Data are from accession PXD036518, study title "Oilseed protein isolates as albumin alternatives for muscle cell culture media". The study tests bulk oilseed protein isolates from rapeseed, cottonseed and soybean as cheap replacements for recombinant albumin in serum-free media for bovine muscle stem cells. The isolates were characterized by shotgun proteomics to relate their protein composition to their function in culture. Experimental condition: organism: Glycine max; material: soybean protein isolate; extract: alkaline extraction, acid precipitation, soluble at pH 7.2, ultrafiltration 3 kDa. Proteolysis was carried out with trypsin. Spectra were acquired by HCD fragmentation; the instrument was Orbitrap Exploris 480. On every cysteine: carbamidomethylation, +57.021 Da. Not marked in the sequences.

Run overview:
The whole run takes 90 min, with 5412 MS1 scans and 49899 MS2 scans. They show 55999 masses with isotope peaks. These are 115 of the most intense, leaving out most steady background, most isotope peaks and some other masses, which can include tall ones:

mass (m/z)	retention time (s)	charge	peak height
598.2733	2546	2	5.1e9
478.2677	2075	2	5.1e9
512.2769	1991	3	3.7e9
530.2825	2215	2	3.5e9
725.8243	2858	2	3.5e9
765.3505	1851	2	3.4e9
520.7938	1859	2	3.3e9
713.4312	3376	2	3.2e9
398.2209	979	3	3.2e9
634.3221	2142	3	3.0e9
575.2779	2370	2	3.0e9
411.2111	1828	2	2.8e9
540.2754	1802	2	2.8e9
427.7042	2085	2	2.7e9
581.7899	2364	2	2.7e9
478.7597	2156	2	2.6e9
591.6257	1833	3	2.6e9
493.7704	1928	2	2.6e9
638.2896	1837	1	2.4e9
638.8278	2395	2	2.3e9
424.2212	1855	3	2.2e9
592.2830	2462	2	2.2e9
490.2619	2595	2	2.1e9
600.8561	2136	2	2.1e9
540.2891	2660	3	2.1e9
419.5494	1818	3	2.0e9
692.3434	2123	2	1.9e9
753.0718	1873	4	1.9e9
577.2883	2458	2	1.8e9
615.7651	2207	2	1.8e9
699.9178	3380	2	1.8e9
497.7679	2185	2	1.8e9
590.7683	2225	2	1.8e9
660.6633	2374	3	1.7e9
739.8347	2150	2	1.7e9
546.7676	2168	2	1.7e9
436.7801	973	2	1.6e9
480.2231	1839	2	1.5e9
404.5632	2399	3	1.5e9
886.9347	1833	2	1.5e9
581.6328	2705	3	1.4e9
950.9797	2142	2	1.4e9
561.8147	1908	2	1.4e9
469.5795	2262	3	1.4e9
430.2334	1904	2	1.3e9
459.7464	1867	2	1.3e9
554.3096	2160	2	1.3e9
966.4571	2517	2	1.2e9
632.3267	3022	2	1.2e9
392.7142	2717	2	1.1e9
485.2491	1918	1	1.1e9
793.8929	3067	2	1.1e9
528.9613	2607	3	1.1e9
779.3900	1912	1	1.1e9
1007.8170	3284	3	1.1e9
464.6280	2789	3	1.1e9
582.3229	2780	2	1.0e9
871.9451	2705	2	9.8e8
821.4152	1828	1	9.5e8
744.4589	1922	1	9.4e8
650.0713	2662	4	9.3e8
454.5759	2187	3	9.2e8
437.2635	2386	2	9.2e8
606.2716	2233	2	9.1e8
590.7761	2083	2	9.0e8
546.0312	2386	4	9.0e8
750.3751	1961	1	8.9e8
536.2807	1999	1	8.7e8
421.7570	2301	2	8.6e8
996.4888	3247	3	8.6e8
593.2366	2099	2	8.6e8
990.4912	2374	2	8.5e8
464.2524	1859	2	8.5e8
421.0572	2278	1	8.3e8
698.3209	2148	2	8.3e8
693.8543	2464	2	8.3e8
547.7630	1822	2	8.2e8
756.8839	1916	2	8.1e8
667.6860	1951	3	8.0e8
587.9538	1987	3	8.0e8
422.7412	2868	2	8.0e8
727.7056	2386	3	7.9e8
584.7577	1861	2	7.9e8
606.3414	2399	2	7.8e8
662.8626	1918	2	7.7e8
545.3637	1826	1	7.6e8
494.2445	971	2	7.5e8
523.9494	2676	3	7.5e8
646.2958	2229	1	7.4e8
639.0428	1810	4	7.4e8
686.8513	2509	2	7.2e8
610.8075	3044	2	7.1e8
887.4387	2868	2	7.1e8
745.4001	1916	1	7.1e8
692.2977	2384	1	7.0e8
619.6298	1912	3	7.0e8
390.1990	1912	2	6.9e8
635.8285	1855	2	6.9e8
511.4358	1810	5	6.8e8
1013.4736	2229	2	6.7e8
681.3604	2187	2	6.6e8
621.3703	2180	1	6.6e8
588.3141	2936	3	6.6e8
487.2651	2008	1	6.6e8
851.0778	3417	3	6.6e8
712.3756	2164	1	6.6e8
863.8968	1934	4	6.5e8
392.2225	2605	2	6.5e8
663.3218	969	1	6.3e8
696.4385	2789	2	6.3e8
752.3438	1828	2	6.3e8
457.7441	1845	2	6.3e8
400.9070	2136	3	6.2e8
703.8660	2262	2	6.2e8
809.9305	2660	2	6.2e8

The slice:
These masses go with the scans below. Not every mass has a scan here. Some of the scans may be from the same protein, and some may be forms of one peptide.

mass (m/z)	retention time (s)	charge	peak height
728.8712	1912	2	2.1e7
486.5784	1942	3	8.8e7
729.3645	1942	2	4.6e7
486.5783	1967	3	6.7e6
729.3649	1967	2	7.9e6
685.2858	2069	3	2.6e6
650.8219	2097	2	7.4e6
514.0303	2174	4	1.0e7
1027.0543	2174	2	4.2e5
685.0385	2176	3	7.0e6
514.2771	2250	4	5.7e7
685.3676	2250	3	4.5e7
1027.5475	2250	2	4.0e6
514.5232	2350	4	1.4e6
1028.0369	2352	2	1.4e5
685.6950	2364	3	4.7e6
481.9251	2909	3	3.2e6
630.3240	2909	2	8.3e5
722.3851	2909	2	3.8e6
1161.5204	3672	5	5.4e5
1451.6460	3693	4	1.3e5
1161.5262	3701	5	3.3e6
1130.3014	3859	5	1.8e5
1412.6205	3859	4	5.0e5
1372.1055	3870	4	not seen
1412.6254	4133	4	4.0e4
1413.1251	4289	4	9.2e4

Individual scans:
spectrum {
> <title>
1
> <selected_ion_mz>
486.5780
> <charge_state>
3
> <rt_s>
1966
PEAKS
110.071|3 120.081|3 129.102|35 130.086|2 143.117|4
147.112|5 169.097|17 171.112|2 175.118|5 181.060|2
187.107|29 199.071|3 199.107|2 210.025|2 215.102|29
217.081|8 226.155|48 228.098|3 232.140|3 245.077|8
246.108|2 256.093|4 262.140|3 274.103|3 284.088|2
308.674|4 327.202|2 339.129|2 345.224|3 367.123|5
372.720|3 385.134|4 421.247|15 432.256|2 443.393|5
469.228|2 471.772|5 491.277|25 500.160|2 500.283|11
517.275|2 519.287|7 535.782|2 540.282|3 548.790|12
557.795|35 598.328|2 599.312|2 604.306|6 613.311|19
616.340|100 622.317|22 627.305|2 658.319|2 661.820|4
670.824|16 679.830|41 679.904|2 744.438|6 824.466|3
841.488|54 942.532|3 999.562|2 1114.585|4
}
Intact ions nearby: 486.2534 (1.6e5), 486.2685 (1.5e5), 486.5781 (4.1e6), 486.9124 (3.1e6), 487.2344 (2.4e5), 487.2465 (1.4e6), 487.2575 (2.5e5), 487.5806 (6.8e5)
ID: VDEN(+0.98)GTPKPSSLGR
Confidence: 99%
Also possible: none in contention
Source protein: Lectin (LE1, P05046)
Peak labels:
ion	m/z
int. LG-CO	143.12
int. LG	171.11
y1	175.12
a2	187.11
int. TP	199.11
b2	215.10
int. DE-CO	217.08
int. PK	226.16
y2	232.14
int. DE	245.08
int. N(+0.98)GT-H2O	256.09
int. N(+0.98)GT	274.10
y6^2	308.67
int. TPK	327.20
y3	345.22
y7^2	372.72
y8^2	421.25
y4	432.26
y9^2	471.77
y10-H2O^2	491.28
y10^2	500.28
y5	519.29
y11-H2O^2	548.79
y11^2	557.80
y6-H2O	598.33
y6-NH3	599.31
y12-H2O^2	613.31
y6	616.34
y12^2	622.32
y13-H2O^2	670.82
y13^2	679.83
y7	744.44
y8-NH3	824.47
y8	841.49
y9	942.53
y10	999.56
y11	1114.59

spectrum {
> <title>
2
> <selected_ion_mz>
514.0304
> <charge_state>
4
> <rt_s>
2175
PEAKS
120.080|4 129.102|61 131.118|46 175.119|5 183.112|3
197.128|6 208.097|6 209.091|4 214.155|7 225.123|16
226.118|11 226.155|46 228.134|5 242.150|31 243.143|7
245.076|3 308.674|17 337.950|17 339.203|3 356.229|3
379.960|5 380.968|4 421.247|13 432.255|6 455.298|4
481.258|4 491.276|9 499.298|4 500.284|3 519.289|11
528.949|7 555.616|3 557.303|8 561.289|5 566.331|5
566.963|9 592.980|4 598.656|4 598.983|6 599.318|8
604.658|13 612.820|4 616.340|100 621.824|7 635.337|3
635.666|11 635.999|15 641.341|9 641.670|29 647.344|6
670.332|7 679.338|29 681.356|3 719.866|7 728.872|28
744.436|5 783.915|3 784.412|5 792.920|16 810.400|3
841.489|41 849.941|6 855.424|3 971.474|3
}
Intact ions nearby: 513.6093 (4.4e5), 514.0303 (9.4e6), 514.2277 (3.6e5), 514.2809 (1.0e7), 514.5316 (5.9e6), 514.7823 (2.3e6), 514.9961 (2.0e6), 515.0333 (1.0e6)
Relative to scan 1, this peptide measures about 595.38 Da heavier. The peaks in common include that scan's y4, y5, y6, y6^2, y7, y8, y8^2 and y10^2.
ID: LQLNKVDENGTPKPSSLGR
Confidence: 99%
Also possible: none in contention
Source protein: Lectin (LE1, P05046)
Peak labels:
ion	m/z
y1	175.12
a2	214.16
b2-NH3	225.12
int. PK	226.16
int. LN	228.13
b2	242.15
int. NK	243.14
int. DE	245.08
y6^2	308.67
int. LNK	356.23
y8^2	421.25
y4	432.26
int. LNKV	455.30
y10-H2O^2	491.28
y10^2	500.28
y5	519.29
y15^3	528.95
y11^2	557.30
y16^3	566.96
y6-NH3	599.32
y17^3	604.66
y12-H2O^2	612.82
y6	616.34
y12^2	621.82
y18^3	647.34
y13-H2O^2	670.33
y13^2	679.34
y14-H2O^2	719.87
y14^2	728.87
y7	744.44
y15-H2O^2	783.92
y15-NH3^2	784.41
y15^2	792.92
y8	841.49
y16^2	849.94

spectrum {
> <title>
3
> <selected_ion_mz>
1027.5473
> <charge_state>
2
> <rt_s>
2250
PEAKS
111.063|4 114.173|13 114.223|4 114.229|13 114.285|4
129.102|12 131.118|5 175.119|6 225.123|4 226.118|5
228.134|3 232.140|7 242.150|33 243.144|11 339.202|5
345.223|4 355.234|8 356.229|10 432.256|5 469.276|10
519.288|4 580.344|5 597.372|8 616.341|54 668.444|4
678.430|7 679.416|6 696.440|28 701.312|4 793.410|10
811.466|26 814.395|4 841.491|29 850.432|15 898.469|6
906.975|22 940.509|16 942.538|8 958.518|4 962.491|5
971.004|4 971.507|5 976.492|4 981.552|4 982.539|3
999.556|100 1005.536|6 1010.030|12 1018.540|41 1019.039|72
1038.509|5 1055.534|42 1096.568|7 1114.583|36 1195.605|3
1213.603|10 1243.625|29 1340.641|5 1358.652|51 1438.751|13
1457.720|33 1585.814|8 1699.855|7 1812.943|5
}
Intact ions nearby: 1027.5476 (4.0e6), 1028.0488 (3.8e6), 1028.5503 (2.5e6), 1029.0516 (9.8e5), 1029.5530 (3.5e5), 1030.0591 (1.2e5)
Against scan 2, the neutral mass is about 0.99 Da heavier. Recurring here: that scan's b2, y1, y4, y5, y6 and y8. Moved by the same mass, divided by the ion's charge: scan 2's y15^2 to 793.41, y16^2 to 850.43.
ID: LQLNKVDEN(+0.98)GTPKPSSLGR
Confidence: 99%
Also possible: none in contention
Source protein: Lectin (LE1, P05046)
Peak labels:
ion	m/z
y1	175.12
b2-NH3	225.12
int. LN	228.13
y2	232.14
b2	242.15
int. NK	243.14
y3	345.22
b3	355.23
int. LNK	356.23
y4	432.26
b4	469.28
y5	519.29
b5-NH3	580.34
b5	597.37
y6	616.34
a6	668.44
b6-H2O	678.43
b6-NH3	679.42
b6	696.44
y15^2	793.41
b7	811.47
y8	841.49
y16^2	850.43
y17-NH3^2	898.47
y17^2	906.98
b8	940.51
y9	942.54
y18-NH3^2	962.49
y18^2	971.00
y18^2 iso1	971.51
y10-H2O	981.55
y10	999.56
precursor-H2O^2	1018.54
precursor-NH3^2	1019.04
b9-NH3	1038.51
b9	1055.53
y11-H2O	1096.57
y11	1114.58
b11	1213.60
y12	1243.63
y13-H2O	1340.64
y13	1358.65
b13	1438.75
y14	1457.72
y15	1585.81
y16	1699.86
y17	1812.94

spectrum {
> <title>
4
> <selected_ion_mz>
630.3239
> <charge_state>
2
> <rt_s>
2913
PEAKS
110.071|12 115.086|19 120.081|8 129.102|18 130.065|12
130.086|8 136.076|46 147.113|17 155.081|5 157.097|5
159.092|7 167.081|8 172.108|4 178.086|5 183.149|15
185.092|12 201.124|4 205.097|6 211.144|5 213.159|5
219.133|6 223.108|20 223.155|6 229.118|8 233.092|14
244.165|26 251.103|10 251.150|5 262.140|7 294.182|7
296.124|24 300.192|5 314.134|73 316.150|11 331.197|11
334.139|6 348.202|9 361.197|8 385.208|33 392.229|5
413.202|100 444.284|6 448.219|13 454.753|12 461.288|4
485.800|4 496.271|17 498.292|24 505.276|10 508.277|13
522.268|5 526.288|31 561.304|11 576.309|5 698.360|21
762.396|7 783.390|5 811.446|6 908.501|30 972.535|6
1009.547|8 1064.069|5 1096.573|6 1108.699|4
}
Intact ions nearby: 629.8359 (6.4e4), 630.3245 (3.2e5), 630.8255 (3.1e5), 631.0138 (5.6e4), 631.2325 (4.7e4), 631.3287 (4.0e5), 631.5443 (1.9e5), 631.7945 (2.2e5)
ID: YSTPIHIWDK
Confidence: 99%
Also possible: none in contention
Source protein: Lectin (LE1, P05046)
Peak labels:
ion	m/z
H immonium	110.07
y1-H2O	129.10
y1-NH3	130.09
Y immonium	136.08
y1	147.11
W immonium	159.09
a2	223.11
b2-H2O	233.09
b2	251.10
y2	262.14
b3-H2O	334.14
int. PIH	348.20
y3	448.22
y7^2	454.75
int. PIHI	461.29
y8-H2O^2	496.27
y8^2	505.28
y4	561.30
y5	698.36
int. PIHIWD	762.40
y6	811.45
y7	908.50
y8	1009.55
y9	1096.57

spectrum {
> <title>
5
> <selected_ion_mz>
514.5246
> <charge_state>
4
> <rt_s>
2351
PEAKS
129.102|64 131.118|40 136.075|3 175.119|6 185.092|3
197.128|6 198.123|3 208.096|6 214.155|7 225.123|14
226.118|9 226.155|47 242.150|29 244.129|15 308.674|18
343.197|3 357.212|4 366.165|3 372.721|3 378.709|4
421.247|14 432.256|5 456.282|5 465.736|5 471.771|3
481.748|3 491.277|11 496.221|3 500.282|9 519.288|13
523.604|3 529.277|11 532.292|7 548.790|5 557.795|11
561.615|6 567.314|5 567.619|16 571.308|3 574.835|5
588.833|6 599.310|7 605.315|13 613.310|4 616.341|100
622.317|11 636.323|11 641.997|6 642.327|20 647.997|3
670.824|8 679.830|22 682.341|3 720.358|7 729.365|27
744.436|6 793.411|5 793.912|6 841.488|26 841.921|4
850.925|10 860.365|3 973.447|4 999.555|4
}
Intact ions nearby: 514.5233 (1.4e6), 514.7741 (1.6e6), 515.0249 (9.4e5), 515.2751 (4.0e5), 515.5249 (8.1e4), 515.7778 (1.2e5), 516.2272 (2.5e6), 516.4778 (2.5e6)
Compared with scan 3, this peptide measures about 0.99 Da heavier. Recurring here: that scan's b2, y1, y4, y5, y6, y8, y10 and y15^2. Moved by the same mass, divided by the ion's charge: that scan's y16^2 to 850.93.
ID: LQLN(+0.98)KVDEN(+0.98)GTPKPSSLGR
Confidence: 85%
Also possible: LQLNKVDEN(+0.98)GTPKPSSLGR via the M+1 peak [10%]
A deamidated peptide is hard to tell from a heavier isotope of the unmodified one.
Source protein: Lectin (LE1, P05046)
Peak labels for the first candidate:
ion	m/z
y1	175.12
int. PS	185.09
a2	214.16
b2-NH3	225.12
int. PK	226.16
b2	242.15
int. N(+0.98)K	244.13
y6^2	308.67
int. N(+0.98)KV	343.20
int. LN(+0.98)K	357.21
y7^2	372.72
y8^2	421.25
y4	432.26
int. LN(+0.98)KV	456.28
y9^2	471.77
y10-H2O^2	491.28
y10^2	500.28
y5	519.29
y15^3	529.28
y11-H2O^2	548.79
y11^2	557.80
y16^3	567.62
y6-NH3	599.31
y17^3	605.32
y12-H2O^2	613.31
y6	616.34
y12^2	622.32
y18^3	648.00
y13-H2O^2	670.82
y13^2	679.83
y14^2	729.37
y7	744.44
y15^2	793.41
y15^2 iso1	793.91
y8	841.49
y16-H2O^2	841.92
y16^2	850.93
y10	999.56

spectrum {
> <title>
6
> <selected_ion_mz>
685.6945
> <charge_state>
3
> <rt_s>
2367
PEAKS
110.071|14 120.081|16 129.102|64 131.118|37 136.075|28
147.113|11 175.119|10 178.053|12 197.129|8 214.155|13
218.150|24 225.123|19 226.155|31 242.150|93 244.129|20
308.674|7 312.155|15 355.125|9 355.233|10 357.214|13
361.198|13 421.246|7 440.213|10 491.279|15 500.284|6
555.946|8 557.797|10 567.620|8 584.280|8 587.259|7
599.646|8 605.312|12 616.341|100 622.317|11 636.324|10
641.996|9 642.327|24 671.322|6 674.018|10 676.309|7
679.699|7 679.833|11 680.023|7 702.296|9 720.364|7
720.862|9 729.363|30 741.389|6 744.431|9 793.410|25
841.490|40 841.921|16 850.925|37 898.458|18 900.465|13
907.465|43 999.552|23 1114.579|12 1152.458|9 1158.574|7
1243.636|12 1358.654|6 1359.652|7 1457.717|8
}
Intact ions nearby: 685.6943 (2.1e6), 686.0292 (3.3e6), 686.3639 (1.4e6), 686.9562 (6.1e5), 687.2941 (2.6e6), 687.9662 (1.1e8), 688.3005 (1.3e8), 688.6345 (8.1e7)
Same neutral mass as scan 5, at another charge and at about the same time. Recurring here: scan 5's y11^2, y12^2, y13^2, y14^2, y15^2, y16^2, y16^3 and y17^3.
ID: LQLN(+0.98)KVDEN(+0.98)GTPKPSSLGR
Confidence: 99%
Also possible: none in contention
Source protein: Lectin (LE1, P05046)
Peak labels:
ion	m/z
y1	175.12
a2	214.16
b2-NH3	225.12
int. PK	226.16
b2	242.15
int. N(+0.98)K	244.13
y6^2	308.67
b3	355.23
int. LN(+0.98)K	357.21
y8^2	421.25
y10-H2O^2	491.28
y10^2	500.28
y11^2	557.80
y16^3	567.62
y17^3	605.31
y6	616.34
y12^2	622.32
y13-NH3^2	671.32
precursor-H2O^3	679.70
y13^2	679.83
precursor-NH3^3	680.02
b13^2	720.36
y14-NH3^2	720.86
y14^2	729.36
y7	744.43
y15^2	793.41
y8	841.49
y16-H2O^2	841.92
y16^2	850.93
y17-H2O^2	898.46
y17^2	907.47
y10	999.55
y11	1114.58
y12	1243.64
y13	1358.65
y13 iso1	1359.65
y14	1457.72

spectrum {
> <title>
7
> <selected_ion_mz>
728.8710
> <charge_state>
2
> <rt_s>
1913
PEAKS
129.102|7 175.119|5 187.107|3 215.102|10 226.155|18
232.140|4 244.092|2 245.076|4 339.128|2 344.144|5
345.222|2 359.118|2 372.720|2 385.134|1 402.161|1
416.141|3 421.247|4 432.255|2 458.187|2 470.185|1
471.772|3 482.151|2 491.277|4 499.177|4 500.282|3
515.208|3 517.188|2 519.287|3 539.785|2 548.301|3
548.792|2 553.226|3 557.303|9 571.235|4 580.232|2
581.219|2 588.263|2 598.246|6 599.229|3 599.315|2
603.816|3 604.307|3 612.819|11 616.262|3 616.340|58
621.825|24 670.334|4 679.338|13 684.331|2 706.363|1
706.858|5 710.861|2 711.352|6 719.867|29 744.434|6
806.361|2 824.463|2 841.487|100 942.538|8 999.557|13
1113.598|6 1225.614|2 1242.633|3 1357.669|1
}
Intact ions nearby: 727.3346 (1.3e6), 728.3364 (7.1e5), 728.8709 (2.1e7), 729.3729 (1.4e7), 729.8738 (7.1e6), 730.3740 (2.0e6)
Relative to scan 1, the neutral mass is about 0.98 Da lighter. Shared peaks include scan 1's y7, y7^2, y8, y8^2, y9, y9^2, y10 and y10^2. Moved by the same mass, divided by the ion's charge: that scan's y11 to 1113.60, y11^2 to 557.30, y12^2 to 621.83, y13^2 to 679.34.
ID: VDENGTPKPSSLGR
Confidence: 99%
Also possible: none in contention
Source protein: Lectin (LE1, P05046)
Peak labels:
ion	m/z
y1	175.12
a2	187.11
b2	215.10
int. PK	226.16
y2	232.14
int. EN	244.09
int. DE	245.08
b3	344.14
y3	345.22
int. DEN	359.12
y7^2	372.72
int. ENGT	402.16
int. DENG	416.14
y8^2	421.25
y4	432.26
b4	458.19
y9^2	471.77
y10-H2O^2	491.28
y10^2	500.28
b5	515.21
y5	519.29
y11-H2O^2	548.30
y11-NH3^2	548.79
y11^2	557.30
a6	588.26
b6-H2O	598.25
b6-NH3	599.23
y6-NH3	599.32
y12-H2O^2	612.82
b6	616.26
y6	616.34
y12^2	621.83
y13-H2O^2	670.33
y13^2	679.34
precursor-H2O^2	719.87
y7	744.43
y8-NH3	824.46
y8	841.49
y9	942.54
y10	999.56
y11	1113.60
b12	1225.61
y12	1242.63
y13	1357.67

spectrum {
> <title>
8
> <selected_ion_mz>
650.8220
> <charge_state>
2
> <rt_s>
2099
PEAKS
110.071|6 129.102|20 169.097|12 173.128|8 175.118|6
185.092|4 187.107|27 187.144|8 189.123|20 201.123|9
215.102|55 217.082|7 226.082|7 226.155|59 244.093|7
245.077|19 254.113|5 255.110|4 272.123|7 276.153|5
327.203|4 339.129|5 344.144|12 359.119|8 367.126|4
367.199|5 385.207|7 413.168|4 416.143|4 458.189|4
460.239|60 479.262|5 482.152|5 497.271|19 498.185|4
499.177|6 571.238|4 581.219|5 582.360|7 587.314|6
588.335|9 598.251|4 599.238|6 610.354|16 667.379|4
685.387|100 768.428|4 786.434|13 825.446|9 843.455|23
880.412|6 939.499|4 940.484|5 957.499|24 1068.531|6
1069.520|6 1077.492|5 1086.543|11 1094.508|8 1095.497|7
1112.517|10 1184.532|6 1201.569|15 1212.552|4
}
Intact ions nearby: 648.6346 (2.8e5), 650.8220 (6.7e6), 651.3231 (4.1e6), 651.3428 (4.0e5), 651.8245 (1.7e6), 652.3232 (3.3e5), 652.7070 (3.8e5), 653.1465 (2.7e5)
Compared with scan 7, this peptide measures about 156.10 Da lighter. Recurring here: scan 7's b2, b3 and b4. Shifted by that mass: scan 7's y3 to 189.12 (y2 here), y4 to 276.15 (y3 here), y6 to 460.24 (y5 here), y7 to 588.34 (y6 here), y8 to 685.39 (y7 here).
ID: VDENGTPKPSSLG
Confidence: 99%
Also possible: none in contention
Source protein: Lectin (LE1, P05046)
Peak labels:
ion	m/z
int. SL-CO	173.13
int. PS	185.09
a2	187.11
y2	189.12
int. SL	201.12
b2	215.10
int. DE-CO	217.08
int. EN-H2O	226.08
int. PK	226.16
int. EN	244.09
int. DE	245.08
int. PSS-H2O	254.11
int. PSS	272.12
y3	276.15
int. TPK	327.20
b3	344.14
int. DEN	359.12
y8-NH3^2	385.21
int. DENG	416.14
b4	458.19
y5	460.24
int. PKPSS	497.27
b5-NH3	498.19
y6	588.34
b6-H2O	598.25
int. PKPSSL	610.35
y7-H2O	667.38
y7	685.39
y8-H2O	768.43
y8	786.43
y9-H2O	825.45
y9	843.46
y10	957.50
y11-H2O	1068.53
y11-NH3	1069.52
y11	1086.54
b11-H2O	1094.51
b11-NH3	1095.50
b11	1112.52
y12-NH3	1184.53
y12	1201.57

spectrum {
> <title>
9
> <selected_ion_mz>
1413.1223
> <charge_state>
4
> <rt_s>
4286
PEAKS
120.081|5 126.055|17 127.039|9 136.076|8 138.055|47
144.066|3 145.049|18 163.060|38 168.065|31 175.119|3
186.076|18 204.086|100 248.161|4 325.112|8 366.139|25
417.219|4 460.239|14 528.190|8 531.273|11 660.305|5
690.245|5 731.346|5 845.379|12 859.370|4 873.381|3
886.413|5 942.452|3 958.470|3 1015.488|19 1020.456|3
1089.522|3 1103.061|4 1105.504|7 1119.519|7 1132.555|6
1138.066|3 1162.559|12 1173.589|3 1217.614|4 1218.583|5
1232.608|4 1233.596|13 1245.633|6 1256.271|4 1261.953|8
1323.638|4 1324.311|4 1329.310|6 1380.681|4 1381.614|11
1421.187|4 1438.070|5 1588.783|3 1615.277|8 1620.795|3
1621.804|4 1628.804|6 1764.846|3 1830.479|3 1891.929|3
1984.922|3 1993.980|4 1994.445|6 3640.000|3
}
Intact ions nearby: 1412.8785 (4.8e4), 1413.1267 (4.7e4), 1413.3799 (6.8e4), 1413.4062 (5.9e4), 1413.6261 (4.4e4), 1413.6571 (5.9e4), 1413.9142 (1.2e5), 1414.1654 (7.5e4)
ID: ALYSTPIHIWDKETGSVASFAASFN(+1864.63)FTFYAPDTK via the M+2 peak
Confidence: 90%
Also possible: none in contention
Source protein: Lectin (LE1, P05046)
Peak labels:
ion	m/z
F immonium	120.08
Y immonium	136.08
oxonium HexNAc fragment	138.06
oxonium HexNAc fragment	144.07
oxonium HexNAc-2H2O	168.07
oxonium HexNAc-H2O	186.08
oxonium HexNAc	204.09
y2	248.16
oxonium HexHexNAc	366.14
y4	460.24
oxonium Hex2HexNAc	528.19
y5	531.27
y8	942.45
y9	1089.52
b21^2	1138.07
b22^2	1173.59
Y1^3	1329.31
b26^2	1421.19
y29-H2O^2	1615.28
Y0^2	1891.93

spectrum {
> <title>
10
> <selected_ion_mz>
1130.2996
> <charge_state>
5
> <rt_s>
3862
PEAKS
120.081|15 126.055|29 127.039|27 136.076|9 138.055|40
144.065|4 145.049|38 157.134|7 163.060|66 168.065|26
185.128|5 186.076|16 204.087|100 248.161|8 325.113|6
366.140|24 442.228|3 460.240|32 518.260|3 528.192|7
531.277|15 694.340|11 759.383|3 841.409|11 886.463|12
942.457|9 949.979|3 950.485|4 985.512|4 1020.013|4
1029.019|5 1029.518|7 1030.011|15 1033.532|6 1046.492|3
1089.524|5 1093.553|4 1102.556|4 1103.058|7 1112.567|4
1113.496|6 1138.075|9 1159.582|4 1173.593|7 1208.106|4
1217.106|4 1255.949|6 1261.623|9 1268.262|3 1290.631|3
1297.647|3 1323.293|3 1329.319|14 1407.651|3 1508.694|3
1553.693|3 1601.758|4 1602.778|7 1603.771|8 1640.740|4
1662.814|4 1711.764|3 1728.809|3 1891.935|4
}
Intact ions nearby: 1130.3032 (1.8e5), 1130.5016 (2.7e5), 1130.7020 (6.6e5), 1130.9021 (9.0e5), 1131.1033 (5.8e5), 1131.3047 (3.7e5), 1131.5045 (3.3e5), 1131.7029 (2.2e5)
ID: ALYSTPIHIWDKETGSVASFAASFN(+1864.63)FTFYAPDTK
Confidence: 90%
Also possible: none in contention
Source protein: Lectin (LE1, P05046)
Peak labels:
ion	m/z
F immonium	120.08
Y immonium	136.08
oxonium HexNAc fragment	138.06
oxonium HexNAc fragment	144.07
a2	157.13
oxonium HexNAc-2H2O	168.07
b2	185.13
oxonium HexNAc-H2O	186.08
oxonium HexNAc	204.09
y2	248.16
oxonium HexHexNAc	366.14
y4-H2O	442.23
y4	460.24
b5-H2O	518.26
oxonium Hex2HexNAc	528.19
y5	531.28
y6	694.34
y7	841.41
y8	942.46
b17^2	949.98
b17^2 iso1	950.49
b18^2	985.51
b19-H2O^2	1020.01
b19^2	1029.02
b19^2 iso1	1029.52
b19^2 iso2	1030.01
y9	1089.52
b20-H2O^2	1093.55
b20^2	1102.56
b20^2 iso1	1103.06
b21^2	1138.08
b22^2	1173.59
b23-H2O^2	1208.11
b23^2	1217.11
Y0^3	1261.62
b24^2	1290.63
b11	1297.65
Y1^3	1329.32
y13	1508.69
Y0^2	1891.94

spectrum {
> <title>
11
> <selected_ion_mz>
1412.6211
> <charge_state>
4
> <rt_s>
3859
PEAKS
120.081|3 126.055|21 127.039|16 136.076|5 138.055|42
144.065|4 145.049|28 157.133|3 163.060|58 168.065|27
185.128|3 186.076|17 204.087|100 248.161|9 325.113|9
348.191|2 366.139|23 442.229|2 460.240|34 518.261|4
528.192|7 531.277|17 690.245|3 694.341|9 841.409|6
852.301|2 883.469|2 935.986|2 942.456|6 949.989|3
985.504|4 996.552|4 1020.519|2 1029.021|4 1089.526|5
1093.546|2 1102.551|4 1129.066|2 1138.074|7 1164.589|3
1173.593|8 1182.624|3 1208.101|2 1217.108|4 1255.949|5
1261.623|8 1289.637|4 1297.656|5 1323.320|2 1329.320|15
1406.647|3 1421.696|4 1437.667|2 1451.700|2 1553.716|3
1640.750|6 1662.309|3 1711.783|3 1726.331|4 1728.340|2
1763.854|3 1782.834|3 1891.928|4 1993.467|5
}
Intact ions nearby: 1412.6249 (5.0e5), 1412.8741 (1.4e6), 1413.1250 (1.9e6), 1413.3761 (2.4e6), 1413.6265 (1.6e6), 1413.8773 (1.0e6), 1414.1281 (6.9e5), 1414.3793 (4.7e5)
ID: ALYSTPIHIWDKETGSVASFAASFN(+1864.63)FTFYAPDTK
Confidence: 90%
Also possible: none in contention
Source protein: Lectin (LE1, P05046)
Peak labels:
ion	m/z
F immonium	120.08
Y immonium	136.08
oxonium HexNAc fragment	138.06
oxonium HexNAc fragment	144.07
a2	157.13
oxonium HexNAc-2H2O	168.07
b2	185.13
oxonium HexNAc-H2O	186.08
oxonium HexNAc	204.09
y2	248.16
b3	348.19
oxonium HexHexNAc	366.14
y4-H2O	442.23
y4	460.24
b5-H2O	518.26
oxonium Hex2HexNAc	528.19
y5	531.28
y6	694.34
y7	841.41
b8	883.47
y8	942.46
b17^2	949.99
b18^2	985.50
b9	996.55
b19^2	1029.02
y9	1089.53
b20-H2O^2	1093.55
b20^2	1102.55
b21-H2O^2	1129.07
b21^2	1138.07
b22-H2O^2	1164.59
b22^2	1173.59
b10	1182.62
b23-H2O^2	1208.10
b23^2	1217.11
Y0^3	1261.62
b11	1297.66
Y1^3	1329.32
y12	1437.67
b30^2	1662.31
Y0^2	1891.93
Y1^2	1993.47

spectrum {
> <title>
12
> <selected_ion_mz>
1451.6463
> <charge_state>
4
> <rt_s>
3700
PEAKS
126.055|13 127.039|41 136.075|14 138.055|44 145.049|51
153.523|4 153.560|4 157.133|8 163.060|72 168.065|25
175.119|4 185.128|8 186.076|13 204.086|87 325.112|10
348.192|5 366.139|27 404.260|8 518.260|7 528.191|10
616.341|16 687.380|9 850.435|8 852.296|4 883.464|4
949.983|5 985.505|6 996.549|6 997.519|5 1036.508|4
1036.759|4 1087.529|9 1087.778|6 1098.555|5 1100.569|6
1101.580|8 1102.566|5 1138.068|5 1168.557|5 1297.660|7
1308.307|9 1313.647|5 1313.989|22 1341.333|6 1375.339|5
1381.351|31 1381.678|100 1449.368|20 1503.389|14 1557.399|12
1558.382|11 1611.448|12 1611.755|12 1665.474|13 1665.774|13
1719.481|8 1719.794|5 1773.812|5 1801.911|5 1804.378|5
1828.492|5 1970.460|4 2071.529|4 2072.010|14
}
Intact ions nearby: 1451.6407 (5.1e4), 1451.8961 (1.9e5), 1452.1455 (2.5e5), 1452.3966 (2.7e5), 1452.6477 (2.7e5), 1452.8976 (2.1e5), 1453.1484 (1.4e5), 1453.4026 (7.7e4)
ID: ALYSTPIHIWDKETGSVASFAASFN(+1864.63)FTFYAPDTKR
Confidence: 90%
Also possible: none in contention
Source protein: Lectin (LE1, P05046)
Peak labels:
ion	m/z
Y immonium	136.08
oxonium HexNAc fragment	138.06
a2	157.13
oxonium HexNAc-2H2O	168.07
y1	175.12
b2	185.13
oxonium HexNAc-H2O	186.08
oxonium HexNAc	204.09
b3	348.19
oxonium HexHexNAc	366.14
y3	404.26
b5-H2O	518.26
oxonium Hex2HexNAc	528.19
y5	616.34
y6	687.38
y7	850.44
b8	883.46
b17^2	949.98
b18^2	985.51
b9	996.55
y8	997.52
y9	1098.56
b20^2	1102.57
b21^2	1138.07
b11	1297.66
Y0^3	1313.65
Y1^3	1381.35
Y1^3 iso1	1381.68
Y1^2	2071.53

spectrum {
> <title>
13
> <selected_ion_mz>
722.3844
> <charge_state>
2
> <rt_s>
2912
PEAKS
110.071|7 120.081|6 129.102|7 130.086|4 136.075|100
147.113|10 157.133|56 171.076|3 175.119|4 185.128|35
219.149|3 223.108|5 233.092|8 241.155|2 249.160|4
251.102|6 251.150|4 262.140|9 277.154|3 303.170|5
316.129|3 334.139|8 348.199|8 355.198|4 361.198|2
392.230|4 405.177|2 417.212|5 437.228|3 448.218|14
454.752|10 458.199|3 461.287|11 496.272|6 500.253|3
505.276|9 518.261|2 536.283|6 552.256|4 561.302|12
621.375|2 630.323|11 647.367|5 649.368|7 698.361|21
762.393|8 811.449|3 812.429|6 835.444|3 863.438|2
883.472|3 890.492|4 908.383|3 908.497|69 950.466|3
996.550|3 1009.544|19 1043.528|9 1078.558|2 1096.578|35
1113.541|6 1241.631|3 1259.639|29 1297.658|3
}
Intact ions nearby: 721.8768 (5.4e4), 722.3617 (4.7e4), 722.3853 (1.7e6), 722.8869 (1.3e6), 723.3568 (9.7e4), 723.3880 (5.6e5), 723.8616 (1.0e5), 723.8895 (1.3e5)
Against scan 4, the neutral mass is about 184.12 Da heavier. The two peak together, so the shorter may have broken off the longer in the ion source. Recurring here: that scan's y4, y5, y6, y7, y7^2, y8, y8^2 and y9.
ID: ALYSTPIHIWDK
Confidence: 99%
Also possible: none in contention
Source protein: Lectin (LE1, P05046)
Peak labels:
ion	m/z
H immonium	110.07
y1-H2O	129.10
y1-NH3	130.09
Y immonium	136.08
y1	147.11
a2	157.13
b2	185.13
int. YS-CO	223.11
int. YS-H2O	233.09
int. LY-CO	249.16
int. YS	251.10
int. IH	251.15
y2	262.14
int. LY	277.15
b4-H2O	417.21
int. HIW	437.23
y3	448.22
y7^2	454.75
int. PIHI	461.29
y8-H2O^2	496.27
y8^2	505.28
b5-H2O	518.26
int. HIWD	552.26
y4	561.30
y10^2	630.32
int. PIHIW	647.37
y5	698.36
int. PIHIWD	762.39
y6	811.45
b8	883.47
y7-H2O	890.49
y7	908.50
b9	996.55
y8	1009.54
y9-H2O	1078.56
y9	1096.58
y10-H2O	1241.63
y10	1259.64
b11	1297.66

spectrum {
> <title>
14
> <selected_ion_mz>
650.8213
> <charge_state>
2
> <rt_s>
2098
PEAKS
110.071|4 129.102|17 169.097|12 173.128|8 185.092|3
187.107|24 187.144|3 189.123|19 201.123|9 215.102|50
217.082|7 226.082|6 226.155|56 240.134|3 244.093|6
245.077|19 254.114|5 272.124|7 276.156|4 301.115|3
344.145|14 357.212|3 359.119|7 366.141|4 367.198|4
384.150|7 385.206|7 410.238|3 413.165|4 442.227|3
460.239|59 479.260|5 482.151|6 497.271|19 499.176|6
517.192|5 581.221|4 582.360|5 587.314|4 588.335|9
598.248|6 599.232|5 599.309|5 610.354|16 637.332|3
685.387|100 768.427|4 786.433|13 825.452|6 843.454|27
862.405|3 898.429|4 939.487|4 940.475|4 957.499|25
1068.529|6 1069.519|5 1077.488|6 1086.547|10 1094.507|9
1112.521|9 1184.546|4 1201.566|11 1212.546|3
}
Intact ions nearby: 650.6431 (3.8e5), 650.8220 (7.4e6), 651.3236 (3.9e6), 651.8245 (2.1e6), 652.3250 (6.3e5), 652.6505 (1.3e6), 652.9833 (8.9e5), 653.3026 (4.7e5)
Same precursor as scan 8 and at about the same time. Recurring here: that scan's y5, y6, y7, y8, y9, y10, y11 and y12.
ID: VDENGTPKPSSLG
Confidence: 99%
Also possible: none in contention
Source protein: Lectin (LE1, P05046)
Peak labels:
ion	m/z
int. SL-CO	173.13
int. PS	185.09
a2	187.11
y2	189.12
int. SL	201.12
b2	215.10
int. DE-CO	217.08
int. EN-H2O	226.08
int. PK	226.16
int. EN	244.09
int. DE	245.08
int. PSS-H2O	254.11
int. PSS	272.12
y3	276.16
int. ENG	301.12
b3	344.15
int. DEN	359.12
y8-NH3^2	385.21
int. PKPS	410.24
y5-H2O	442.23
y5	460.24
int. PKPSS	497.27
y6	588.34
b6-H2O	598.25
b6-NH3	599.23
int. PKPSSL	610.35
y7	685.39
y8-H2O	768.43
y8	786.43
y9-H2O	825.45
y9	843.45
y10-H2O	939.49
y10-NH3	940.48
y10	957.50
y11-H2O	1068.53
y11-NH3	1069.52
y11	1086.55
b11-H2O	1094.51
b11	1112.52
y12-NH3	1184.55
y12	1201.57

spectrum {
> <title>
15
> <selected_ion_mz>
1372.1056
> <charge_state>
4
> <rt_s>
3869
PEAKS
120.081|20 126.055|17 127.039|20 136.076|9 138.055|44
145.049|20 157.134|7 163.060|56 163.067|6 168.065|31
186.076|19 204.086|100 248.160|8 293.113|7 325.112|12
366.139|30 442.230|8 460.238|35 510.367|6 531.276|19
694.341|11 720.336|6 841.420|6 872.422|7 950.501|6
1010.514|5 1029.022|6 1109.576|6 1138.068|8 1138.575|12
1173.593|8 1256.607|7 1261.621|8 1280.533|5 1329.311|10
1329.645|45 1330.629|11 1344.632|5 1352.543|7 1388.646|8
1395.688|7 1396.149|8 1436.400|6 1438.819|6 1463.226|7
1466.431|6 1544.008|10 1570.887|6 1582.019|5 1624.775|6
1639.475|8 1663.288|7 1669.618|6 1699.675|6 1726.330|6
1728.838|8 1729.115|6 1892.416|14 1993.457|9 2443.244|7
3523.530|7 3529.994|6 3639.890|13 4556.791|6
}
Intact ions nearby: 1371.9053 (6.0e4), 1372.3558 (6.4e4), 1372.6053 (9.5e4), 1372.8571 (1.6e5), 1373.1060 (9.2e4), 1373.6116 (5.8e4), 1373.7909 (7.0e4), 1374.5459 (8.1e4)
ID: ALYSTPIHIWDKETGSVASFAASFN(+1702.58)FTFYAPDTK
Confidence: 90%
Also possible: none in contention
Source protein: Lectin (LE1, P05046)
Peak labels:
ion	m/z
F immonium	120.08
Y immonium	136.08
oxonium HexNAc fragment	138.06
a2	157.13
oxonium HexNAc-2H2O	168.07
oxonium HexNAc-H2O	186.08
oxonium HexNAc	204.09
y2	248.16
oxonium HexHexNAc	366.14
b8^2	442.23
y4	460.24
y5	531.28
y6	694.34
y7	841.42
b19^2	1029.02
b21^2	1138.07
b21^2 iso1	1138.58
b22^2	1173.59
Y0^3	1261.62
Y1^3	1329.31
Y1^3 iso1	1329.65
b27-NH3^2	1463.23
Y1^2	1993.46

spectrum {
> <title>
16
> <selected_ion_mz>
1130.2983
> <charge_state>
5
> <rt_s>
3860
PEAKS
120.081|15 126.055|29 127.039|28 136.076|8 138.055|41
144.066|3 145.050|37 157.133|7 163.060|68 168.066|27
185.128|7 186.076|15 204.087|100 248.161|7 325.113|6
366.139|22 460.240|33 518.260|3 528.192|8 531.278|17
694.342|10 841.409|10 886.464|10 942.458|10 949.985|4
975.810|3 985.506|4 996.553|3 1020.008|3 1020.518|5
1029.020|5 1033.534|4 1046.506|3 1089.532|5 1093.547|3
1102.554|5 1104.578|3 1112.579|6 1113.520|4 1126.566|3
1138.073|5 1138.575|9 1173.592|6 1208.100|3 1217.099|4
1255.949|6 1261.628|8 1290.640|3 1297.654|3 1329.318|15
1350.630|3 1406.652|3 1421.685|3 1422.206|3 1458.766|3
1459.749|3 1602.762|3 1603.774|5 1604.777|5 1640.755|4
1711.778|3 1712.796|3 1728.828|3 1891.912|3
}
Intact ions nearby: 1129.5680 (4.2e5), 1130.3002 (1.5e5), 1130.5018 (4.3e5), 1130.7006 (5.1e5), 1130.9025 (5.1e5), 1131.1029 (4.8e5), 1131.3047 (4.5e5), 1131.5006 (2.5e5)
ID: ALYSTPIHIWDKETGSVASFAASFN(+1864.63)FTFYAPDTK
Confidence: 90%
Also possible: none in contention
Source protein: Lectin (LE1, P05046)
Peak labels:
ion	m/z
F immonium	120.08
Y immonium	136.08
oxonium HexNAc fragment	138.06
oxonium HexNAc fragment	144.07
a2	157.13
oxonium HexNAc-2H2O	168.07
b2	185.13
oxonium HexNAc-H2O	186.08
oxonium HexNAc	204.09
y2	248.16
oxonium HexHexNAc	366.14
y4	460.24
b5-H2O	518.26
oxonium Hex2HexNAc	528.19
y5	531.28
y6	694.34
y7	841.41
y8	942.46
b17^2	949.99
b18^2	985.51
b9	996.55
b19-H2O^2	1020.01
b19-H2O^2 iso1	1020.52
b19^2	1029.02
y9	1089.53
b20-H2O^2	1093.55
b20^2	1102.55
b21^2	1138.07
b21^2 iso1	1138.58
b22^2	1173.59
b23-H2O^2	1208.10
b23^2	1217.10
Y0^3	1261.63
b24^2	1290.64
b11	1297.65
Y1^3	1329.32
y11	1350.63
Y0^2	1891.91

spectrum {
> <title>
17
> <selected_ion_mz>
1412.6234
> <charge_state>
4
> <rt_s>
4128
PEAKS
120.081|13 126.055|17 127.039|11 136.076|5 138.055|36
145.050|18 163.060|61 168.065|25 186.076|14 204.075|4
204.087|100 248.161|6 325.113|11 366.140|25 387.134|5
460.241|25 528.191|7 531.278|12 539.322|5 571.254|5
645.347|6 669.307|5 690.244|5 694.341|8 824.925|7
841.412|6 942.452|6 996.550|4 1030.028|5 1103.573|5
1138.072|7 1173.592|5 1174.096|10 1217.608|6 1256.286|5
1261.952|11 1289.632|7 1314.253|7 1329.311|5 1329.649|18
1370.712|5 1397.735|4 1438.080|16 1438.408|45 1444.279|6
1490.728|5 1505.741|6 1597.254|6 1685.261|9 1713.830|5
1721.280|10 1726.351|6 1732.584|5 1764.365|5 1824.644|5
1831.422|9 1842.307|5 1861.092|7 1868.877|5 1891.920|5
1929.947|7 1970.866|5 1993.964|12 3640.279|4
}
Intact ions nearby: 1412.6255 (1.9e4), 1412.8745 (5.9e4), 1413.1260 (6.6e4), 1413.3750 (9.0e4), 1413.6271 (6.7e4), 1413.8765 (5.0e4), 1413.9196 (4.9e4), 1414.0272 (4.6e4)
ID: ALYSTPIHIWDKETGSVASFAASFN(+1864.63)FTFYAPDTK
Confidence: 90%
Also possible: none in contention
Source protein: Lectin (LE1, P05046)
Peak labels:
ion	m/z
F immonium	120.08
Y immonium	136.08
oxonium HexNAc fragment	138.06
oxonium HexNAc-2H2O	168.07
oxonium HexNAc-H2O	186.08
oxonium HexNAc	204.09
y2	248.16
oxonium HexHexNAc	366.14
y4	460.24
oxonium Hex2HexNAc	528.19
y5	531.28
y6	694.34
y7	841.41
y8	942.45
b9	996.55
b21^2	1138.07
b22^2	1173.59
b22^2 iso1	1174.10
Y1^3	1329.31
Y1^3 iso1	1329.65
Y0^2	1891.92

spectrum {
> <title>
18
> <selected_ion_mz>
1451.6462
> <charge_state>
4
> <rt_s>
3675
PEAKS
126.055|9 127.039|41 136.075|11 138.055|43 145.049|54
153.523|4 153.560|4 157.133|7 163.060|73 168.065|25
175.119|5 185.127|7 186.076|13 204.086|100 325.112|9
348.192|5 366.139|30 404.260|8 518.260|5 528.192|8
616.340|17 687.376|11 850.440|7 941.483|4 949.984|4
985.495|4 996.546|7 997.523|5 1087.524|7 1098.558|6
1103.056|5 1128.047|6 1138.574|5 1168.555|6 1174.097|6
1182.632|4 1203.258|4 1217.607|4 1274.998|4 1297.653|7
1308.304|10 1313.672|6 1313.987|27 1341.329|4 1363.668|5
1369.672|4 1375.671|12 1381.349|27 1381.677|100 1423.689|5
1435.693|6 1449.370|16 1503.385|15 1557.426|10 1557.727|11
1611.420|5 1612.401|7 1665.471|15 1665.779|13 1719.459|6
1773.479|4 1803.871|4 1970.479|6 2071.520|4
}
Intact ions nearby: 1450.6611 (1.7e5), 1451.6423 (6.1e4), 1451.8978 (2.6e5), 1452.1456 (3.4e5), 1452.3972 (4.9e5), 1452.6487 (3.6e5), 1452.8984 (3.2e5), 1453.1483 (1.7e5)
ID: no reliable match

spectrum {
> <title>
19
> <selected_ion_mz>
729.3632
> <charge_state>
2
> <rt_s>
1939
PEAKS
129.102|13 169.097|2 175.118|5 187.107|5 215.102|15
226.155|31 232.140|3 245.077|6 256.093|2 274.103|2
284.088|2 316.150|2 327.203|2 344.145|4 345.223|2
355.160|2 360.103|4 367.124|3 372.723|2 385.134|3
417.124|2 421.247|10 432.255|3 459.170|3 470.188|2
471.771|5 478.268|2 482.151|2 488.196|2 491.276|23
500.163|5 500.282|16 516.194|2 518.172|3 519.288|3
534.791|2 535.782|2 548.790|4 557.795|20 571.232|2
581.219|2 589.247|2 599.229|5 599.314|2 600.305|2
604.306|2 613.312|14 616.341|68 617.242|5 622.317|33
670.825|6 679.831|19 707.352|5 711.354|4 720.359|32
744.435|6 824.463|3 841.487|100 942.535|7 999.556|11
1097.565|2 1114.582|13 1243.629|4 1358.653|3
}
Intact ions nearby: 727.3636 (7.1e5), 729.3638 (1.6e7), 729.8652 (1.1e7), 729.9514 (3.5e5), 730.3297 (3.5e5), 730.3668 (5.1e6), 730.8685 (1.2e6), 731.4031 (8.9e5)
Same neutral mass as scan 1, at another charge and at about the same time. Shared peaks include scan 1's y9, y9^2, y10, y10^2, y11, y11^2, y12^2 and y13^2.
ID: VDEN(+0.98)GTPKPSSLGR
Confidence: 99%
Also possible: none in contention
Source protein: Lectin (LE1, P05046)
Peak labels:
ion	m/z
y1	175.12
a2	187.11
b2	215.10
int. PK	226.16
y2	232.14
int. DE	245.08
int. N(+0.98)GT-H2O	256.09
int. N(+0.98)GT	274.10
a3	316.15
int. TPK	327.20
b3	344.15
y3	345.22
int. DEN(+0.98)	360.10
y7^2	372.72
int. DEN(+0.98)G	417.12
y8^2	421.25
y4	432.26
b4	459.17
y9^2	471.77
a5	488.20
y10-H2O^2	491.28
y10^2	500.28
b5	516.19
y5	519.29
y11-H2O^2	548.79
y11^2	557.80
a6	589.25
b6-H2O	599.23
y6-NH3	599.31
y12-H2O^2	613.31
y6	616.34
b6	617.24
y12^2	622.32
y13-H2O^2	670.83
y13^2	679.83
precursor-H2O^2	720.36
y7	744.44
y8-NH3	824.46
y8	841.49
y9	942.54
y10	999.56
y11-NH3	1097.57
y11	1114.58
y12	1243.63
y13	1358.65

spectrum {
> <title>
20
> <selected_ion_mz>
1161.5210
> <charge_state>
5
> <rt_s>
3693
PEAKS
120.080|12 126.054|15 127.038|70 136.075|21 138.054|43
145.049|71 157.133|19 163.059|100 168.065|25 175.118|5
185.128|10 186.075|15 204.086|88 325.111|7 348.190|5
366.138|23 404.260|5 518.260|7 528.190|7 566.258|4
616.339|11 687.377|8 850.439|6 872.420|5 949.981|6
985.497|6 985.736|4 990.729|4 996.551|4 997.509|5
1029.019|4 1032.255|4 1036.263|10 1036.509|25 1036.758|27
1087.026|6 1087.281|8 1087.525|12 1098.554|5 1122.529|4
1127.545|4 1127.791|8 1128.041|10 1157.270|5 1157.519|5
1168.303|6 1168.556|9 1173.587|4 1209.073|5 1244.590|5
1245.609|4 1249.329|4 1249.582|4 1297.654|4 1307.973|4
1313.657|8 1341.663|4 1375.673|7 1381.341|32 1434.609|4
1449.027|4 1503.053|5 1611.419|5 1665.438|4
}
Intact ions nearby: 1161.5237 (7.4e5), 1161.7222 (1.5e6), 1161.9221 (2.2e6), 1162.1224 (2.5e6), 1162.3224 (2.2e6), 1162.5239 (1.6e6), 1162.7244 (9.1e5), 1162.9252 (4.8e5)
ID: ALYSTPIHIWDKETGSVASFAASFN(+1864.63)FTFYAPDTKR
Confidence: 90%
Also possible: none in contention
Source protein: Lectin (LE1, P05046)
Peak labels:
ion	m/z
F immonium	120.08
Y immonium	136.08
oxonium HexNAc fragment	138.05
a2	157.13
oxonium HexNAc-2H2O	168.07
y1	175.12
b2	185.13
oxonium HexNAc-H2O	186.08
oxonium HexNAc	204.09
b3	348.19
oxonium HexHexNAc	366.14
y3	404.26
b5-H2O	518.26
oxonium Hex2HexNAc	528.19
y5	616.34
y6	687.38
y7	850.44
b17^2	949.98
b18^2	985.50
b9	996.55
y8	997.51
b19^2	1029.02
Y1^4	1036.26
Y1^4 iso1	1036.51
Y1^4 iso2	1036.76
Y2^4	1087.03
Y2^4 iso1	1087.28
Y2^4 iso2	1087.53
y9	1098.55
Y3^4	1127.55
Y3^4 iso1	1127.79
Y3^4 iso2	1128.04
b22^2	1173.59
b11	1297.65
Y0^3	1313.66
y11-H2O	1341.66
Y1^3	1381.34
Y2^3	1449.03
Y3^3	1503.05

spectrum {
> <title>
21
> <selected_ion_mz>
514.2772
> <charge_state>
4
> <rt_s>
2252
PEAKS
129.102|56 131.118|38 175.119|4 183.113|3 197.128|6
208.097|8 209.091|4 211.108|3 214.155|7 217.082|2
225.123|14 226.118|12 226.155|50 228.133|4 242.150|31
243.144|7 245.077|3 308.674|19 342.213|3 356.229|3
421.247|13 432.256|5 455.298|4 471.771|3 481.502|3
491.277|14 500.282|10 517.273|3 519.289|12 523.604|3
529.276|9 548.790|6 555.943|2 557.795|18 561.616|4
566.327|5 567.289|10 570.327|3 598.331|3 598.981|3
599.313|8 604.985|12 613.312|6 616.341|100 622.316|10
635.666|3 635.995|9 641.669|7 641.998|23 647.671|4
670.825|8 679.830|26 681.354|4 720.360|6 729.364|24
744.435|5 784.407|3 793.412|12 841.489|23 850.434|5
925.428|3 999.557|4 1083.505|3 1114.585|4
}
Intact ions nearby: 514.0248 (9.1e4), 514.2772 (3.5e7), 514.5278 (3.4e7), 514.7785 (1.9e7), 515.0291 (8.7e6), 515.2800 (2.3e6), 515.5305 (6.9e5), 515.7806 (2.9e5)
Same neutral mass as scan 3, in a different charge state and at about the same time. Recurring here: scan 3's y4, y5, y6, y8, y10, y11, y15^2 and y16^2.
ID: LQLNKVDEN(+0.98)GTPKPSSLGR
Confidence: 99%
Also possible: none in contention
Source protein: Lectin (LE1, P05046)
Peak labels:
ion	m/z
y1	175.12
a2	214.16
int. DE-CO	217.08
b2-NH3	225.12
int. PK	226.16
int. LN	228.13
b2	242.15
int. NK	243.14
int. DE	245.08
y6^2	308.67
int. NKV	342.21
int. LNK	356.23
y8^2	421.25
y4	432.26
int. LNKV	455.30
y9^2	471.77
y10-H2O^2	491.28
y10^2	500.28
y5	519.29
y15^3	529.28
y11-H2O^2	548.79
y11^2	557.80
y16^3	567.29
y6-H2O	598.33
y6-NH3	599.31
y17^3	604.99
y12-H2O^2	613.31
y6	616.34
y12^2	622.32
y18^3	647.67
y13-H2O^2	670.83
y13^2	679.83
y14-H2O^2	720.36
y14^2	729.36
y7	744.44
y15-H2O^2	784.41
y15^2	793.41
y8	841.49
y16^2	850.43
y10	999.56
y11	1114.59

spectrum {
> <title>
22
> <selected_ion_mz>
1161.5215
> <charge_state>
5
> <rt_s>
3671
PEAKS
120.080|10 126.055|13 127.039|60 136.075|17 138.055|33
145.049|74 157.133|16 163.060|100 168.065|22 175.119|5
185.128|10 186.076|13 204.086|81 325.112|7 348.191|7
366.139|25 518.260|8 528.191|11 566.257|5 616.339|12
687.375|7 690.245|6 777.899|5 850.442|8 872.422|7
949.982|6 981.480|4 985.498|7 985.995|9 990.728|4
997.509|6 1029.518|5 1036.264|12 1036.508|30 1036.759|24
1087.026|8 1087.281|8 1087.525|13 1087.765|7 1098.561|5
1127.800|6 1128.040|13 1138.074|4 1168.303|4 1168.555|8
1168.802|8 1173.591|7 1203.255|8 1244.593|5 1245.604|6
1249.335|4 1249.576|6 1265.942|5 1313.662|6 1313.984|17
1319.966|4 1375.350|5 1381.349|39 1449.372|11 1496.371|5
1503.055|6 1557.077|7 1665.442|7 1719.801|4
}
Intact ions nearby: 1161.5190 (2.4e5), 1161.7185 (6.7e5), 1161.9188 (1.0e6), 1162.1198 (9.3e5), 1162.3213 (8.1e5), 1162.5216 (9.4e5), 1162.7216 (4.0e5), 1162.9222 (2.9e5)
ID: ALYSTPIHIWDKETGSVASFAASFN(+1864.63)FTFYAPDTKR
Confidence: 90%
Also possible: none in contention
Source protein: Lectin (LE1, P05046)
Peak labels:
ion	m/z
F immonium	120.08
Y immonium	136.08
oxonium HexNAc fragment	138.06
a2	157.13
oxonium HexNAc-2H2O	168.07
y1	175.12
b2	185.13
oxonium HexNAc-H2O	186.08
oxonium HexNAc	204.09
b3	348.19
oxonium HexHexNAc	366.14
b5-H2O	518.26
oxonium Hex2HexNAc	528.19
y5	616.34
y6	687.38
b13^2	777.90
y7	850.44
b17^2	949.98
b27^3	981.48
b18^2	985.50
b18^2 iso1	986.00
y8	997.51
Y1^4	1036.26
Y1^4 iso1	1036.51
Y1^4 iso2	1036.76
Y2^4	1087.03
Y2^4 iso1	1087.28
Y2^4 iso2	1087.53
y9	1098.56
b21^2	1138.07
b22^2	1173.59
Y1^3	1381.35
Y3^3	1503.06
Y4^3	1557.08

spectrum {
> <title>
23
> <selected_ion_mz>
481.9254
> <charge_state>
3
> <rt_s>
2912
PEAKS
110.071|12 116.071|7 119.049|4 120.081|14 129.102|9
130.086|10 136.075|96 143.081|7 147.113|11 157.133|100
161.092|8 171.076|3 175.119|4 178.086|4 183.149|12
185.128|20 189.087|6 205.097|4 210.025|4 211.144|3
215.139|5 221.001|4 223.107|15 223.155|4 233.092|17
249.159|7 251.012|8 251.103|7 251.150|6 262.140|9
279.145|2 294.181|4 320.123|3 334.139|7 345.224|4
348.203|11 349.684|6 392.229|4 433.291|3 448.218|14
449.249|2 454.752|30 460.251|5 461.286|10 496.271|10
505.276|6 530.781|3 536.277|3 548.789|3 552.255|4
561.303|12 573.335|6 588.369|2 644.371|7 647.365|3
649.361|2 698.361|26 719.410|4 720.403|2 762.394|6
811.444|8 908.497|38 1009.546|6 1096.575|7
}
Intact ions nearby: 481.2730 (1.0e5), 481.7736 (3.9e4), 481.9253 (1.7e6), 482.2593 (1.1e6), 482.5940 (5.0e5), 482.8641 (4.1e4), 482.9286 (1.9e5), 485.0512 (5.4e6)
Same neutral mass as scan 13, at another charge and at about the same time. The peaks in common include that scan's y4, y5, y6, y7, y7^2, y8, y8^2 and y9.
ID: ALYSTPIHIWDK
Confidence: 99%
Also possible: none in contention
Source protein: Lectin (LE1, P05046)
Peak labels:
ion	m/z
H immonium	110.07
y1-H2O	129.10
y1-NH3	130.09
Y immonium	136.08
y1	147.11
a2	157.13
int. ST-CO	161.09
int. ST-H2O	171.08
int. PI-CO	183.15
b2	185.13
int. ST	189.09
int. PI	211.14
int. YS-CO	223.11
int. IH-CO	223.16
int. YS-H2O	233.09
int. YS	251.10
int. IH	251.15
y2	262.14
int. PIH	348.20
y5^2	349.68
y3	448.22
int. TPIH	449.25
y7^2	454.75
int. PIHI	461.29
y8-H2O^2	496.27
y8^2	505.28
y9^2	548.79
int. HIWD	552.26
y4	561.30
int. PIHIW	647.37
y5	698.36
int. PIHIWD	762.39
y6	811.44
y7	908.50
y8	1009.55
y9	1096.58
Looks chimeric with: GDFAIDIGR (2+, m/z 482.25): y1 175.12, b3 320.12, y3 345.22, y4 460.25, y5 573.34, y6 644.37

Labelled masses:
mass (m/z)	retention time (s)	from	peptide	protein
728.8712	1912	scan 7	VDENGTPKPSSLGR	LE1
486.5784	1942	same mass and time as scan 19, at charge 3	VDEN(+0.98)GTPKPSSLGR	LE1
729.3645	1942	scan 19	VDEN(+0.98)GTPKPSSLGR	LE1
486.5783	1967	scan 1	VDEN(+0.98)GTPKPSSLGR	LE1
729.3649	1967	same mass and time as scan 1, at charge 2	VDEN(+0.98)GTPKPSSLGR	LE1
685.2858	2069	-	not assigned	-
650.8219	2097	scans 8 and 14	VDENGTPKPSSLG	LE1
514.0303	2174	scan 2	LQLNKVDENGTPKPSSLGR	LE1
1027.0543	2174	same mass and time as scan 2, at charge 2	LQLNKVDENGTPKPSSLGR	LE1
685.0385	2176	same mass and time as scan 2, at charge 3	LQLNKVDENGTPKPSSLGR	LE1
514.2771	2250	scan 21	LQLNKVDEN(+0.98)GTPKPSSLGR	LE1
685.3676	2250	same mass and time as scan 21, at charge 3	LQLNKVDEN(+0.98)GTPKPSSLGR	LE1
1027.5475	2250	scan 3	LQLNKVDEN(+0.98)GTPKPSSLGR	LE1
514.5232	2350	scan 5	LQLN(+0.98)KVDEN(+0.98)GTPKPSSLGR	LE1
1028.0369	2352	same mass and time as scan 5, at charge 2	LQLN(+0.98)KVDEN(+0.98)GTPKPSSLGR	LE1
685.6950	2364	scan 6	LQLN(+0.98)KVDEN(+0.98)GTPKPSSLGR	LE1
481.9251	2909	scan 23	ALYSTPIHIWDK	LE1
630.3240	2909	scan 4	YSTPIHIWDK	LE1
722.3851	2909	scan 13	ALYSTPIHIWDK	LE1
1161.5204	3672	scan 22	ALYSTPIHIWDKETGSVASFAASFN(+1864.63)FTFYAPDTKR	LE1
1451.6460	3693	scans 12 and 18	ALYSTPIHIWDKETGSVASFAASFN(+1864.63)FTFYAPDTKR	LE1
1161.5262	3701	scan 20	ALYSTPIHIWDKETGSVASFAASFN(+1864.63)FTFYAPDTKR	LE1
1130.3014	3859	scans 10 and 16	ALYSTPIHIWDKETGSVASFAASFN(+1864.63)FTFYAPDTK	LE1
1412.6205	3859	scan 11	ALYSTPIHIWDKETGSVASFAASFN(+1864.63)FTFYAPDTK	LE1
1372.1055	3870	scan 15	ALYSTPIHIWDKETGSVASFAASFN(+1702.58)FTFYAPDTK	LE1
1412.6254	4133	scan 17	ALYSTPIHIWDKETGSVASFAASFN(+1864.63)FTFYAPDTK	LE1
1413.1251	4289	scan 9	ALYSTPIHIWDKETGSVASFAASFN(+1864.63)FTFYAPDTK via the M+2 peak	LE1

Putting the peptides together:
- Scans 1, 2, 3, 4, 5, 6, 7, 8, 9, 10, 11, 12, 13, 14, 15, 16, 17, 19, 20, 21, 22 and 23: 7 peptides of Lectin (LE1, P05046). These scans cover residues 64-117 of its 285 residues.